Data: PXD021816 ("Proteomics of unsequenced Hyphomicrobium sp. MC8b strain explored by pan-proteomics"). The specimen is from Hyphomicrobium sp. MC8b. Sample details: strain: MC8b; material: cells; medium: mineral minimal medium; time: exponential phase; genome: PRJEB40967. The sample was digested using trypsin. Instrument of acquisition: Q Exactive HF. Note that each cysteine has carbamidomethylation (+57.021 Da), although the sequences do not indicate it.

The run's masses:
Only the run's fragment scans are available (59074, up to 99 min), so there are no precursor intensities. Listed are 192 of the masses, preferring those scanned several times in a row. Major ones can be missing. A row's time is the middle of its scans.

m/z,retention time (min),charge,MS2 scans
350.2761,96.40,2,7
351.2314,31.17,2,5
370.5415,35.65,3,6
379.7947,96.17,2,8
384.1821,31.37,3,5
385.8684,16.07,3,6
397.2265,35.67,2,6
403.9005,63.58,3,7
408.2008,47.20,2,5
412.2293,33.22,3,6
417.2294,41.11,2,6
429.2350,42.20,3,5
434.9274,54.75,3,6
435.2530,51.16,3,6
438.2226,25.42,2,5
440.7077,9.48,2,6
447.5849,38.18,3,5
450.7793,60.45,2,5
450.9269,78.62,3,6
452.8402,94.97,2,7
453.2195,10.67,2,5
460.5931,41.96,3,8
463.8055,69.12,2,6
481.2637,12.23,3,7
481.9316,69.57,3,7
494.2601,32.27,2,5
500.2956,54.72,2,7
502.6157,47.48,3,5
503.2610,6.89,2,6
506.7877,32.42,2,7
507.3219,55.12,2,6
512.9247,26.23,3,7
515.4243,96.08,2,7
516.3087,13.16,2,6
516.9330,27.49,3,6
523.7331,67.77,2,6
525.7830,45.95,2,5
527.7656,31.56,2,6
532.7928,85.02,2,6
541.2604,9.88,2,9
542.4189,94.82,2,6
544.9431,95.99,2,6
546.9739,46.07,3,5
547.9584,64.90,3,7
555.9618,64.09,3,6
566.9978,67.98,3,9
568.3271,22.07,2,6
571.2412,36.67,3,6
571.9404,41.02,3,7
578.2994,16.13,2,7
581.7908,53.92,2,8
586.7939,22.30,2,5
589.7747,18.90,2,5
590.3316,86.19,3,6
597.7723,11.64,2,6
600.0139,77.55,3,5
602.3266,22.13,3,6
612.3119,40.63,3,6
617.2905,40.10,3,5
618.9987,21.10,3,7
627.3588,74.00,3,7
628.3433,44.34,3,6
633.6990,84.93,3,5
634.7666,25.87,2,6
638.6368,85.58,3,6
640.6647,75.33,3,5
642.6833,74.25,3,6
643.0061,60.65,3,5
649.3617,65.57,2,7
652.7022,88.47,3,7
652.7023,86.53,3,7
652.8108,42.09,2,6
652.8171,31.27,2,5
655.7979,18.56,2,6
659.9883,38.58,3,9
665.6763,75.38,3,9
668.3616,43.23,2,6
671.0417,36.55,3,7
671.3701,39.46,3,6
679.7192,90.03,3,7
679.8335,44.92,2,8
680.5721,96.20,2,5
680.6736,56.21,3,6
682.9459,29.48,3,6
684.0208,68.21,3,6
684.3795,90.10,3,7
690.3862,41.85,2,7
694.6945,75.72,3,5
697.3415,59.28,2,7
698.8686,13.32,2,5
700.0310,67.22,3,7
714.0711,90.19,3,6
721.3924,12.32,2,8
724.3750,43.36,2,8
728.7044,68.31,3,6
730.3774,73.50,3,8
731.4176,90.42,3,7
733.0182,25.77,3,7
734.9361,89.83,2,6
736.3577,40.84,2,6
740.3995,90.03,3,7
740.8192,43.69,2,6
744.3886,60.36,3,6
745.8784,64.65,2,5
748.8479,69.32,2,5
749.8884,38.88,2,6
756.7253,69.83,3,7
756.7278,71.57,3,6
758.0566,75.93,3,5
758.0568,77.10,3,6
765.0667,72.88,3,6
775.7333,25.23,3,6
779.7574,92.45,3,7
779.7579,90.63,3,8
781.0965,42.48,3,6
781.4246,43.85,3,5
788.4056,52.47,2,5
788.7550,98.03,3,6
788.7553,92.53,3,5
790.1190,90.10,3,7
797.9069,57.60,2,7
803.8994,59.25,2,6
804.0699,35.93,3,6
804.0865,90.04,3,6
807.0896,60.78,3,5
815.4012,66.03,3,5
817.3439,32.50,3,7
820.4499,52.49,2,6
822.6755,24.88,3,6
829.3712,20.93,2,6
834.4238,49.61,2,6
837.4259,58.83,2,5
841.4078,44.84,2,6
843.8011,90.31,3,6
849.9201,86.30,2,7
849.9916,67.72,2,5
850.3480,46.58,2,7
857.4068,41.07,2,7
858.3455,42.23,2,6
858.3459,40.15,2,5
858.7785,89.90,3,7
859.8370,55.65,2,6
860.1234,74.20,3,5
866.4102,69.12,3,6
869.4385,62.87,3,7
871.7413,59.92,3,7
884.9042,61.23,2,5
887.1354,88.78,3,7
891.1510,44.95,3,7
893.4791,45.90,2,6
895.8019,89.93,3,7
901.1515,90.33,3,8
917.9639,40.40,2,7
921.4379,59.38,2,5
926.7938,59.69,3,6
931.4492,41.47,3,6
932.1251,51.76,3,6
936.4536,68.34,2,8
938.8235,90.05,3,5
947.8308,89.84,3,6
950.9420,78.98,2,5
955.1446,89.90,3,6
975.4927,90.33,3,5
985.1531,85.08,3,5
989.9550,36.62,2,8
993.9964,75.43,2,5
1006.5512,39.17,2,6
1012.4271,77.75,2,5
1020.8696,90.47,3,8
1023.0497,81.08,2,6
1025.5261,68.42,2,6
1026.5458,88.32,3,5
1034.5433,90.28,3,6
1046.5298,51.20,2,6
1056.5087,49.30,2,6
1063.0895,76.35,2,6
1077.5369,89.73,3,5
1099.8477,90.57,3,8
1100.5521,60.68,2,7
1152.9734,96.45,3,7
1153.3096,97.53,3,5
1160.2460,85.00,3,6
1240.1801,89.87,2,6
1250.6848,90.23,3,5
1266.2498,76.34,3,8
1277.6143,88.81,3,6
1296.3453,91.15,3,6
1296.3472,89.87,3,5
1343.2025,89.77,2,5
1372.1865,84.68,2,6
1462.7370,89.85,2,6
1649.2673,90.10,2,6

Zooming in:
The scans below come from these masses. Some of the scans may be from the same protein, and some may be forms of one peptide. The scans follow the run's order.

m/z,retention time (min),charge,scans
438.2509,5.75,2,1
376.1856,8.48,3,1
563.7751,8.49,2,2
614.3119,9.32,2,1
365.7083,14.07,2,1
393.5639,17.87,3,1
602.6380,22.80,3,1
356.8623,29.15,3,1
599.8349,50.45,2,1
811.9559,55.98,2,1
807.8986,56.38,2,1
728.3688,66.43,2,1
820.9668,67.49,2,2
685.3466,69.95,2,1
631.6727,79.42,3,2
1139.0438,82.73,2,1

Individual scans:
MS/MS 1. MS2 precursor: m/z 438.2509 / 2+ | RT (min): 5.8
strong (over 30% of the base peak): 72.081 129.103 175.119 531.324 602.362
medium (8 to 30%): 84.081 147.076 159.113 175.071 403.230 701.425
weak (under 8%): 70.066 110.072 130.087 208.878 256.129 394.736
Peptide call: SSVAKVER (firm)
Fragment assignments:
- 72.081: immonium V
- 84.081: immonium K-NH3
- 147.076: a2
- 175.071: b2
- 175.119: y1
- 256.129: b3-H2O
- 394.736: y7^2+
- 403.230: y3
- 531.324: y4
- 602.362: y5
- 701.425: y6

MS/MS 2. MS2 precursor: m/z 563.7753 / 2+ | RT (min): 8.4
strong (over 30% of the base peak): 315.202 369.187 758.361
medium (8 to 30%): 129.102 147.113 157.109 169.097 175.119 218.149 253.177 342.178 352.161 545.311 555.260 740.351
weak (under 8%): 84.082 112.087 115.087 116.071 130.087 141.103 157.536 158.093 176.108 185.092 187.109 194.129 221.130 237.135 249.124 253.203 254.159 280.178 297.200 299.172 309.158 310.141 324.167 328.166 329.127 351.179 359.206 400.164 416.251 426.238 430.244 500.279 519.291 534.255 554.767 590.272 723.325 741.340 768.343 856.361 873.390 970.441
Peptide call: RPDPACAPSR (firm)
Fragment assignments:
- 112.087: immonium R-NH3
- 141.103: int. PA-CO
- 157.109: y1-H2O
- 158.093: y1-NH3
- 169.097: int. PA
- 175.119: y1
- 185.092: int. PS
- 237.135: b2-NH3
- 254.159: b2
- 310.141: int. PDP
- 329.127: int. PAC
- 342.178: y3-NH3
- 351.179: b3-H2O
- 352.161: b3-NH3
- 359.206: y3
- 369.187: b3
- 400.164: int. PACA
- 430.244: y4
- 554.767: p-H2O^2+
- 555.260: p-NH3^2+
- 590.272: y5
- 740.351: y7-H2O
- 741.340: y7-NH3
- 758.361: y7
- 768.343: b7
- 856.361: y8-NH3
- 873.390: y8
- 970.441: y9

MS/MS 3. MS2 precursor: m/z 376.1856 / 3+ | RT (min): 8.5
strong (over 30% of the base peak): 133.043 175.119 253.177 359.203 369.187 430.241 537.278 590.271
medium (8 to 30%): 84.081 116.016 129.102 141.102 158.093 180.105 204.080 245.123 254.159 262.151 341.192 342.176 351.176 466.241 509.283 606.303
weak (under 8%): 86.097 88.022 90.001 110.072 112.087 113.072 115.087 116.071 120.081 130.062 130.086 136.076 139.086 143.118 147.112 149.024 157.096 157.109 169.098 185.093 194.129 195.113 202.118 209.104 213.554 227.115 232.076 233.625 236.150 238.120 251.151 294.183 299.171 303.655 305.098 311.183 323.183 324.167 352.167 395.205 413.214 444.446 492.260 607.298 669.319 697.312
Same neutral mass as scan 2, in a different charge state and at about the same time. The peaks in common include scan 2's b2, b3, y1, y3, y4 and y5.
Peptide call: RPDPACAPSR (firm)
Fragment assignments:
- 112.087: immonium R-NH3
- 133.043: immonium C(cam)
- 141.102: int. PA-CO
- 157.096: int. PS-CO
- 157.109: y1-H2O
- 158.093: y1-NH3
- 169.098: int. PA
- 175.119: y1
- 180.105: y3^2+
- 185.093: int. PS
- 204.080: int. AC-CO
- 232.076: int. AC
- 233.625: b4^2+
- 236.150: b2-H2O
- 245.123: y2-NH3
- 254.159: b2
- 262.151: y2
- 341.192: a3
- 342.176: y3-NH3
- 351.176: b3-H2O
- 359.203: y3
- 369.187: b3
- 413.214: y4-NH3
- 430.241: y4
- 466.241: b4
- 509.283: a5
- 537.278: b5
- 590.271: y5
- 697.312: b6

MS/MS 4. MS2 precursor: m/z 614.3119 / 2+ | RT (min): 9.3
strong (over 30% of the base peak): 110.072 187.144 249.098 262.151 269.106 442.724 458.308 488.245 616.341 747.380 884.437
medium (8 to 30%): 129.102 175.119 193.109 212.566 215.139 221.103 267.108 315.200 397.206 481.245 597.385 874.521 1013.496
Peptide call: TLEHMKPESR (firm)
Fragment assignments:
- 110.072: immonium H
- 175.119: y1
- 187.144: a2
- 215.139: b2
- 249.098: int. EH-H2O
- 262.151: y2
- 267.108: int. EH
- 269.106: int. HM
- 442.724: y7^2+
- 481.245: b4
- 488.245: y4
- 616.341: y5
- 747.380: y6
- 884.437: y7

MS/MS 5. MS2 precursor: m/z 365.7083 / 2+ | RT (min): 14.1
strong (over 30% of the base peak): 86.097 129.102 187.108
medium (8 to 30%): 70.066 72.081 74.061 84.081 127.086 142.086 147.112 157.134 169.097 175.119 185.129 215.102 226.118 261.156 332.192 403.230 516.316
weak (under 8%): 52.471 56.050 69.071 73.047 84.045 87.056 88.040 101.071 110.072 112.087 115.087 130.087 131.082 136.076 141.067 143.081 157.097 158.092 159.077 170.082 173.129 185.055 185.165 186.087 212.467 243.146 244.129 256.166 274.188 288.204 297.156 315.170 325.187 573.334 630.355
Peptide call: DVIAANK (good)
Fragment assignments:
- 72.081: immonium V
- 84.081: immonium K-NH3
- 86.097: immonium L/I
- 87.056: immonium N
- 88.040: a1
- 115.087: int. AA-CO
- 129.102: y1-H2O
- 130.087: y1-NH3
- 143.081: int. AA
- 147.112: y1
- 157.134: int. IA-CO
- 158.092: int. AN-CO
- 185.129: int. IA
- 186.087: int. AN
- 187.108: a2
- 215.102: b2
- 243.146: y2-H2O
- 244.129: y2-NH3
- 256.166: int. IAA
- 261.156: y2
- 332.192: y3
- 403.230: y4
- 516.316: y5

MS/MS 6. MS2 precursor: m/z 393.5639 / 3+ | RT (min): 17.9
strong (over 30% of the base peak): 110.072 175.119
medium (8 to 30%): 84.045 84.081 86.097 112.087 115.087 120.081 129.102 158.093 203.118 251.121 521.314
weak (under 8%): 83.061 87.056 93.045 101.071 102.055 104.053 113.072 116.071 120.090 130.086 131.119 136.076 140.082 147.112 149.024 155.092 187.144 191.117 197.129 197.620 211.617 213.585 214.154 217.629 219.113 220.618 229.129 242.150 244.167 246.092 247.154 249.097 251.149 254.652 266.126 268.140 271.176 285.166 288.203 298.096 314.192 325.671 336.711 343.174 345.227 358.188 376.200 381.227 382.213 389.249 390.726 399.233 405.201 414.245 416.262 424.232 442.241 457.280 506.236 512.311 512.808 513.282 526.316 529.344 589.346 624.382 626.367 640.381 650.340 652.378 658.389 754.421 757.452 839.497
Peptide call: HQRVELQIR (firm)
Fragment assignments:
- 84.045: immonium E-H2O
- 86.097: immonium L/I
- 101.071: immonium Q
- 102.055: immonium E
- 110.072: immonium H
- 112.087: immonium R-NH3
- 158.093: y1-NH3
- 175.119: y1
- 211.617: b3^2+
- 214.154: int. LQ-CO
- 242.150: int. LQ
- 249.097: b2-NH3
- 266.126: b2
- 271.176: y2-NH3
- 285.166: int. QR
- 288.203: y2
- 325.671: b5^2+
- 382.213: b6^2+
- 399.233: y3-NH3
- 405.201: b3-NH3
- 416.262: y3
- 457.280: y7^2+
- 512.311: y4-NH3
- 512.808: y8-NH3^2+
- 521.314: y8^2+
- 529.344: y4
- 640.381: y5-H2O
- 650.340: b5
- 658.389: y5
- 757.452: y6
Another precursor seems to contribute: EGRVPLHTLR (3+, m/z 393.23): b3 343.174, y3 389.249, b4 442.241, b6 652.378

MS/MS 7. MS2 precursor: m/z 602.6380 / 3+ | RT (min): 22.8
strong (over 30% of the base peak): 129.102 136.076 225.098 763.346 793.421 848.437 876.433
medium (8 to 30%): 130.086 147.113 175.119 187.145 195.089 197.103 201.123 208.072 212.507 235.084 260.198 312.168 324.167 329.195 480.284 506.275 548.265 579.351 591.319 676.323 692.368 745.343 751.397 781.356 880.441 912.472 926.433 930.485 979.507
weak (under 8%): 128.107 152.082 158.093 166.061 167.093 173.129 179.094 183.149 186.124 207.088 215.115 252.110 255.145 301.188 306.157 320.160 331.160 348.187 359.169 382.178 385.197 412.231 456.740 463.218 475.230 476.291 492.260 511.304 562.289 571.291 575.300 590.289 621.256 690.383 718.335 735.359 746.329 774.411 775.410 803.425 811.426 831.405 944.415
Peptide call: RNNYQSIHTTVYGPR (firm)
Fragment assignments:
- 136.076: immonium Y
- 158.093: y1-NH3
- 175.119: y1
- 255.145: y2-NH3
- 312.168: y3-NH3
- 320.160: int. VYG
- 329.195: y3
- 382.178: b6^2+
- 385.197: b3
- 456.740: y8-H2O^2+
- 475.230: y4-NH3
- 492.260: y4
- 548.265: b4
- 591.319: y5
- 676.323: b5
- 692.368: y6
- 735.359: a6
- 745.343: b6-H2O
- 746.329: b6-NH3
- 763.346: b6
- 775.410: y7-H2O
- 793.421: y7
- 848.437: a7
- 876.433: b7
- 912.472: y8-H2O
- 930.485: y8

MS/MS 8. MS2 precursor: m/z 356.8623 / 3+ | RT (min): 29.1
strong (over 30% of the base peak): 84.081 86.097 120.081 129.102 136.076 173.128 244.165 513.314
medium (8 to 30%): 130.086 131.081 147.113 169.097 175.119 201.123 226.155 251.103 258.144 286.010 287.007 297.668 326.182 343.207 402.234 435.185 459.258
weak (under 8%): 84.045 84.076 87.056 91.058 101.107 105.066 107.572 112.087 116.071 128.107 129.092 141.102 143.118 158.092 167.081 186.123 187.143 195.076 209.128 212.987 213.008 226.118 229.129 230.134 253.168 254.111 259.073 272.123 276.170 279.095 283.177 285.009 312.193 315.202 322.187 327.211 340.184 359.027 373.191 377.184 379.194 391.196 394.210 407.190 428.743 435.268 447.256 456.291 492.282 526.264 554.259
Peptide call: FKDYISAPK (firm)
Fragment assignments:
- 84.081: immonium K-NH3
- 86.097: immonium L/I
- 101.107: immonium K
- 120.081: immonium F
- 129.102: y1-H2O
- 130.086: y1-NH3
- 136.076: immonium Y
- 147.113: y1
- 226.155: y2-H2O
- 244.165: y2
- 276.170: b2
- 315.202: y3
- 391.196: b3
- 402.234: y4
- 407.190: int. KDY
- 526.264: a4
- 554.259: b4

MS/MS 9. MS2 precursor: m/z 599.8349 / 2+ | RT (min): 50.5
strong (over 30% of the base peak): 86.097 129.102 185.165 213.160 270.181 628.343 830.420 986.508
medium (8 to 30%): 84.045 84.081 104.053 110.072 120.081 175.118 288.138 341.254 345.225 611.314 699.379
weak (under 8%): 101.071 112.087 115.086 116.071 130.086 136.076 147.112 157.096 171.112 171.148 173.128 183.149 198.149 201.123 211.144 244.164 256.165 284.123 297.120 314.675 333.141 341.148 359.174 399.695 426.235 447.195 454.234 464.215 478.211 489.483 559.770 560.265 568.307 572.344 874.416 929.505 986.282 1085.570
Peptide call: IVGVMAPGEGIR (firm)
Fragment assignments:
- 84.045: immonium E-H2O
- 86.097: immonium L/I
- 104.053: immonium M
- 112.087: immonium R-NH3
- 129.102: int. VG-CO
- 157.096: int. VG
- 171.112: int. GI
- 175.118: y1
- 185.165: a2
- 213.160: b2
- 256.165: int. VGV
- 270.181: b3
- 284.123: int. PGE
- 288.138: int. GVM
- 314.675: y6^2+
- 341.148: int. PGEG
- 345.225: y3
- 359.174: int. GVMA
- 611.314: y6-NH3
- 628.343: y6
- 699.379: y7
- 830.420: y8
- 986.508: y10
- 1085.570: y11

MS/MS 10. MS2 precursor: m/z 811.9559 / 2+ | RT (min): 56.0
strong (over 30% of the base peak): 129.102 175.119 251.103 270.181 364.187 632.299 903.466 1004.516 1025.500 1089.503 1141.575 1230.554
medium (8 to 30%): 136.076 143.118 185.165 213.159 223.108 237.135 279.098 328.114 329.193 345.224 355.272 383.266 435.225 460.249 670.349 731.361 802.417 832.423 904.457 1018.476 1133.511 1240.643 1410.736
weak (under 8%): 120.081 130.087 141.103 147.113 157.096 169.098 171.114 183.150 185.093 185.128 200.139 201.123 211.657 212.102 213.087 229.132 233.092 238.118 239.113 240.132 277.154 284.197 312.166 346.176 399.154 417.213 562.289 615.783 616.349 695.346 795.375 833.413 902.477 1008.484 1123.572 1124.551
Peptide call: VLGIVHTTWSTVPGR (firm)
Fragment assignments:
- 175.119: y1
- 185.165: a2
- 213.159: b2
- 270.181: b3
- 284.197: int. LGI
- 312.166: y3-NH3
- 329.193: y3
- 355.272: a4
- 383.266: b4
- 562.289: y10-H2O^2+
- 616.349: y6
- 802.417: y7
- 903.466: y8
- 1004.516: y9
- 1123.572: y10-H2O
- 1124.551: y10-NH3
- 1141.575: y10
- 1240.643: y11
- 1410.736: y13

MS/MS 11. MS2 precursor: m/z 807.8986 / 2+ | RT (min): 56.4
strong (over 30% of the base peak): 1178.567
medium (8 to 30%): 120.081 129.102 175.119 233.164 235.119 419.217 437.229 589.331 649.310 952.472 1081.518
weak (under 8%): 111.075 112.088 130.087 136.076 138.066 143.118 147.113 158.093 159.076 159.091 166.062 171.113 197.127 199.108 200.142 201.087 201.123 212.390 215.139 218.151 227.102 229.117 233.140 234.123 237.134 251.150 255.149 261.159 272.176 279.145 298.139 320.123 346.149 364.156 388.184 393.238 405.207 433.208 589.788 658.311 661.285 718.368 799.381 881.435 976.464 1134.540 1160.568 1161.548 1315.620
Peptide call: WLHPEAYE(+14.02)AVTER (speculative); WLHPEAYEAVTE(+14.02)R (speculative)
These differ only in where the modification sits.
Fragment assignments (best match):
- 112.088: immonium R-NH3
- 136.076: immonium Y
- 143.118: int. AV-CO
- 158.093: y1-NH3
- 159.091: immonium W
- 171.113: int. AV
- 175.119: y1
- 199.108: int. PE-CO
- 201.087: int. EA
- 201.123: int. VT
- 227.102: int. PE
- 235.119: int. HP
- 251.150: int. LH
- 272.176: a2
- 298.139: int. PEA
- 388.184: y3-NH3
- 405.207: y3
- 419.217: b3-H2O
- 437.229: b3
- 589.788: y10^2+
- 649.310: y11-H2O^2+
- 658.311: y11^2+
- 718.368: y6
- 799.381: p-NH3^2+
- 881.435: y7
- 952.472: y8
- 1081.518: y9
- 1160.568: y10-H2O
- 1161.548: y10-NH3
- 1178.567: y10
- 1315.620: y11

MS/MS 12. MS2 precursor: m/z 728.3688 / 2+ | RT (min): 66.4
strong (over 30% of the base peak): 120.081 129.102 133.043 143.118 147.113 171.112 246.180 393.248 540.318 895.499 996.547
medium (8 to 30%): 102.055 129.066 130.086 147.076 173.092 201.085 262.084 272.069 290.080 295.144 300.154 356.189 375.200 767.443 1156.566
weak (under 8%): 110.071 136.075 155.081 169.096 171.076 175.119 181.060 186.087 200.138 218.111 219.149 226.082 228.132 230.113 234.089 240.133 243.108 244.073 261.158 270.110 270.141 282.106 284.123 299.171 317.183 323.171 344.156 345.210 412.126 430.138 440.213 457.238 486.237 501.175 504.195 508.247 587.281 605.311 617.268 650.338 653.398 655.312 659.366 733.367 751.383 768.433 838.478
Peptide call: VAECTGANIFFVK (firm)
Fragment assignments:
- 102.055: immonium E
- 120.081: immonium F
- 129.066: int. GA
- 129.102: y1-H2O
- 130.086: y1-NH3
- 133.043: immonium C(cam)
- 143.118: a2
- 147.113: y1
- 171.112: b2
- 173.092: int. AE-CO
- 186.087: int. AN
- 200.138: int. NI-CO
- 201.085: int. AE
- 228.132: int. NI
- 230.113: int. TGA
- 234.089: int. CT-CO
- 243.108: int. GAN
- 244.073: int. CT-H2O
- 246.180: y2
- 261.158: int. IF
- 262.084: int. CT
- 272.069: int. EC-H2O
- 290.080: int. EC
- 295.144: int. FF
- 299.171: int. ANI
- 300.154: b3
- 344.156: int. TGAN
- 356.189: int. GANI
- 375.200: int. NIF
- 393.248: y3
- 540.318: y4
- 653.398: y5
- 767.443: y6
- 838.478: y7
- 895.499: y8
- 996.547: y9

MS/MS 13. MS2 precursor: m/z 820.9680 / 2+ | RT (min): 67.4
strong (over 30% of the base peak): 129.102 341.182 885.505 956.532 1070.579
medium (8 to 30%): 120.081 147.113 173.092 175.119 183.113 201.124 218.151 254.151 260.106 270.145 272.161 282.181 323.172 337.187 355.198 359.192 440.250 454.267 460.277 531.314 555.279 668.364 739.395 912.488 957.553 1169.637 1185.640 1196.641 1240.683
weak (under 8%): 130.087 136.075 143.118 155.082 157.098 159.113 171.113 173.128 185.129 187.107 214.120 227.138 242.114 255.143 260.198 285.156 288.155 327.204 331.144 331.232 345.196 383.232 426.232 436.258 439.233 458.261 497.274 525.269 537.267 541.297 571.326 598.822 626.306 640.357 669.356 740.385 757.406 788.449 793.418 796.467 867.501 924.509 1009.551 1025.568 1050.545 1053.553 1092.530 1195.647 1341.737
Peptide call: ISVTAVNAPGSLAEIAK (firm)
Fragment assignments:
- 129.102: y1-H2O
- 130.087: y1-NH3
- 143.118: int. AV-CO
- 147.113: y1
- 155.082: int. PG
- 159.113: int. SV-CO
- 171.113: int. AV
- 173.092: int. TA
- 173.128: a2
- 183.113: b2-H2O
- 185.129: int. LA
- 187.107: int. SV
- 201.124: b2
- 214.120: int. VN
- 218.151: y2
- 242.114: int. PGS
- 254.151: int. VTA-H2O
- 270.145: int. SVT-H2O
- 272.161: int. VTA
- 282.181: b3-H2O
- 285.156: int. AVN
- 288.155: int. SVT
- 331.232: y3
- 355.198: int. PGSL
- 359.192: int. SVTA
- 383.232: b4-H2O
- 426.232: int. PGSLA
- 454.267: b5-H2O
- 460.277: y4
- 531.314: y5
- 555.279: int. PGSLAE
- 668.364: b7-NH3
- 739.395: b8-NH3
- 788.449: y8
- 867.501: y9-H2O
- 885.505: y9
- 956.532: y10
- 1053.553: y11-NH3
- 1070.579: y11
- 1169.637: y12
- 1240.683: y13
- 1341.737: y14

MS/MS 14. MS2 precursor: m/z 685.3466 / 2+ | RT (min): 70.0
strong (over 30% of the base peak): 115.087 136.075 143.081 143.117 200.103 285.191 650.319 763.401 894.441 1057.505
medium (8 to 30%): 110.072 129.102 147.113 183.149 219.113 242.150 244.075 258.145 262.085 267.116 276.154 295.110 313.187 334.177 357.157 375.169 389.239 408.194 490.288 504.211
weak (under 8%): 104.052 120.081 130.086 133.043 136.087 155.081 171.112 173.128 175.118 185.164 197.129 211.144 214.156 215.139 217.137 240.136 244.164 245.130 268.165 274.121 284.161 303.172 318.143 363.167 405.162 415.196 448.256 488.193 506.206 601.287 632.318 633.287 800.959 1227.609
Peptide call: AAGLYMICTIEK (firm)
Fragment assignments:
- 104.052: immonium M
- 115.087: a2
- 129.102: y1-H2O
- 130.086: y1-NH3
- 133.043: immonium C(cam)
- 136.075: immonium Y
- 143.081: b2
- 143.117: int. GL-CO
- 147.113: y1
- 171.112: int. GL
- 197.129: int. TI-H2O
- 200.103: b3
- 215.139: int. TI
- 217.137: int. MI-CO
- 242.150: int. AGL
- 244.075: int. CT-H2O
- 245.130: int. MI
- 258.145: y2-H2O
- 262.085: int. CT
- 267.116: int. YM-CO
- 274.121: int. IC
- 276.154: y2
- 285.191: a4
- 295.110: int. YM
- 313.187: b4
- 334.177: int. GLY
- 357.157: int. ICT-H2O
- 375.169: int. ICT
- 389.239: y3
- 405.162: int. MIC
- 408.194: int. LYM
- 490.288: y4
- 504.211: int. CTIE
- 506.206: int. MICT
- 633.287: y5-NH3
- 650.319: y5
- 763.401: y6
- 894.441: y7
- 1057.505: y8
- 1227.609: y10

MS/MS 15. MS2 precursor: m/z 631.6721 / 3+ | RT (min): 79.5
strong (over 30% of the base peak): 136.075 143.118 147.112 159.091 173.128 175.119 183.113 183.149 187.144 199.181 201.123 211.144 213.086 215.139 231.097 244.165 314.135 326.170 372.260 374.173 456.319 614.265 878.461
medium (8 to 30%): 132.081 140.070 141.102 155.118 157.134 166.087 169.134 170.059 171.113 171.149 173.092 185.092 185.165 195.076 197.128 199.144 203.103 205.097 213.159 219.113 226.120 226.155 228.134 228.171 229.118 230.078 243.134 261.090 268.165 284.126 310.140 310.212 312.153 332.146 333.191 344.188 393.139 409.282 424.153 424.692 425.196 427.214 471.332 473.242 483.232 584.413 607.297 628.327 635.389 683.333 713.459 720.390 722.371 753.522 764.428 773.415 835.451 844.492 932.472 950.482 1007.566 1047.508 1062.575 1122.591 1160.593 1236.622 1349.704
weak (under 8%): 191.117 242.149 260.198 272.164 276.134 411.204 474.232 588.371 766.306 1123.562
Peptide call: ISETLLNDYMELVKPK (firm)
Fragment assignments:
- 136.075: immonium Y
- 147.112: y1
- 173.128: a2
- 183.113: b2-H2O
- 201.123: b2
- 226.155: y2-H2O
- 244.165: y2
- 312.153: b3-H2O
- 372.260: y3
- 374.173: int. MEL
- 393.139: int. NDY
- 424.153: int. YME
- 471.332: y4
- 473.242: int. MELV
- 584.413: y5
- 713.459: y6
- 773.415: y13-H2O^2+
- 844.492: y7
- 1007.566: y8
- 1122.591: y9
- 1236.622: y10
- 1349.704: y11

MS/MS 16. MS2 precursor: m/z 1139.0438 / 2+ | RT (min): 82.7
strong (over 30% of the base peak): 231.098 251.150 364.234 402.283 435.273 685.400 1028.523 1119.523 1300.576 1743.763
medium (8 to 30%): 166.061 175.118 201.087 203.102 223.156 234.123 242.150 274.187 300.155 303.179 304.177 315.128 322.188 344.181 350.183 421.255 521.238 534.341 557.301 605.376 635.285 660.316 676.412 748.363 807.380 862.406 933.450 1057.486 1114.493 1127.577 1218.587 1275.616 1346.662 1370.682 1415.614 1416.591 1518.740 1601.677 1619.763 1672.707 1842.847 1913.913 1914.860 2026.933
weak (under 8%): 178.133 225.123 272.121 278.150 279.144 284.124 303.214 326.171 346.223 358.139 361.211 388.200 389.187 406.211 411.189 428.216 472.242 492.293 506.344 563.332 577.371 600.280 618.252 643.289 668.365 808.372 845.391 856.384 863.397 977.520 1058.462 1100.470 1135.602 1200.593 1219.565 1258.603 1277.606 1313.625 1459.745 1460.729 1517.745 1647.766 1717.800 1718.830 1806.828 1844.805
Peptide call: IHLAVAAWDWGSYFPMEQR (good)
Fragment assignments:
- 175.118: y1
- 223.156: a2
- 242.150: int. AVA
- 251.150: b2
- 303.179: y2
- 322.188: int. HLA
- 346.223: b3-H2O
- 364.234: b3
- 421.255: int. HLAV
- 435.273: b4
- 506.344: a5
- 534.341: b5
- 605.376: b6
- 643.289: y5-NH3
- 660.316: y5
- 676.412: b7
- 807.380: y6
- 977.520: b9
- 1057.486: y8
- 1114.493: y9
- 1300.576: y10
- 1415.614: y11
- 1601.677: y12
- 1672.707: y13
- 1743.763: y14
- 1842.847: y15
- 2026.933: y17

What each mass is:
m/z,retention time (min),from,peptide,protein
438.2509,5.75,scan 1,SSVAKVER,GTP pyrophosphokinase rsh (N0BEI8)
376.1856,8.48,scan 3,RPDPACAPSR,ilvE
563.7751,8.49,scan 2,RPDPACAPSR,ilvE
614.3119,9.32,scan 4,TLEHMKPESR,GTP pyrophosphokinase rsh (N0BEI8)
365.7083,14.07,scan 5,DVIAANK,ilvE
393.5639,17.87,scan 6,HQRVELQIR,GTP pyrophosphokinase rsh (N0BEI8)
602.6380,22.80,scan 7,RNNYQSIHTTVYGPR,GTP pyrophosphokinase rsh (N0BEI8)
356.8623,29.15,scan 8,FKDYISAPK,GTP pyrophosphokinase rsh (N0BEI8)
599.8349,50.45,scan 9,IVGVMAPGEGIR,GTP pyrophosphokinase rsh (N0BEI8)
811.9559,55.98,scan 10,VLGIVHTTWSTVPGR,a variant or close relative of GTP pyrophosphokinase rsh (N0BEI8)
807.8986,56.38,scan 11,WLHPEAYE(+14.02)AVTER (only a guess),"GTP pyrophosphokinase rsh (N0BEI8), if the peptide is right"
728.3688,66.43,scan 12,VAECTGANIFFVK,ilvE
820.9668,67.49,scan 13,ISVTAVNAPGSLAEIAK,GTP pyrophosphokinase rsh (N0BEI8)
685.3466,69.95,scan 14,AAGLYMICTIEK,ilvE
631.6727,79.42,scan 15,ISETLLNDYMELVKPK,ilvE
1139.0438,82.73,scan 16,IHLAVAAWDWGSYFPMEQR,ilvE

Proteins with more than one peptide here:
- Scans 1, 4, 6, 7, 8, 9, 10 and 13: 8 peptides of GTP pyrophosphokinase rsh (HYPDE_34168, N0BEI8, Hyphomicrobium denitrificans) or of its close relatives. Scan 11 may belong here too.
- Scans 2, 3, 5, 12, 14, 15 and 16: 6 peptides of Branched-chain-amino-acid aminotransferase (ilvE, A0A1I7MYP2, Hyphomicrobium facile). These scans cover residues 86-92, 118-136, 149-158, 161-172, 192-204 and 277-292 of its 298 residues.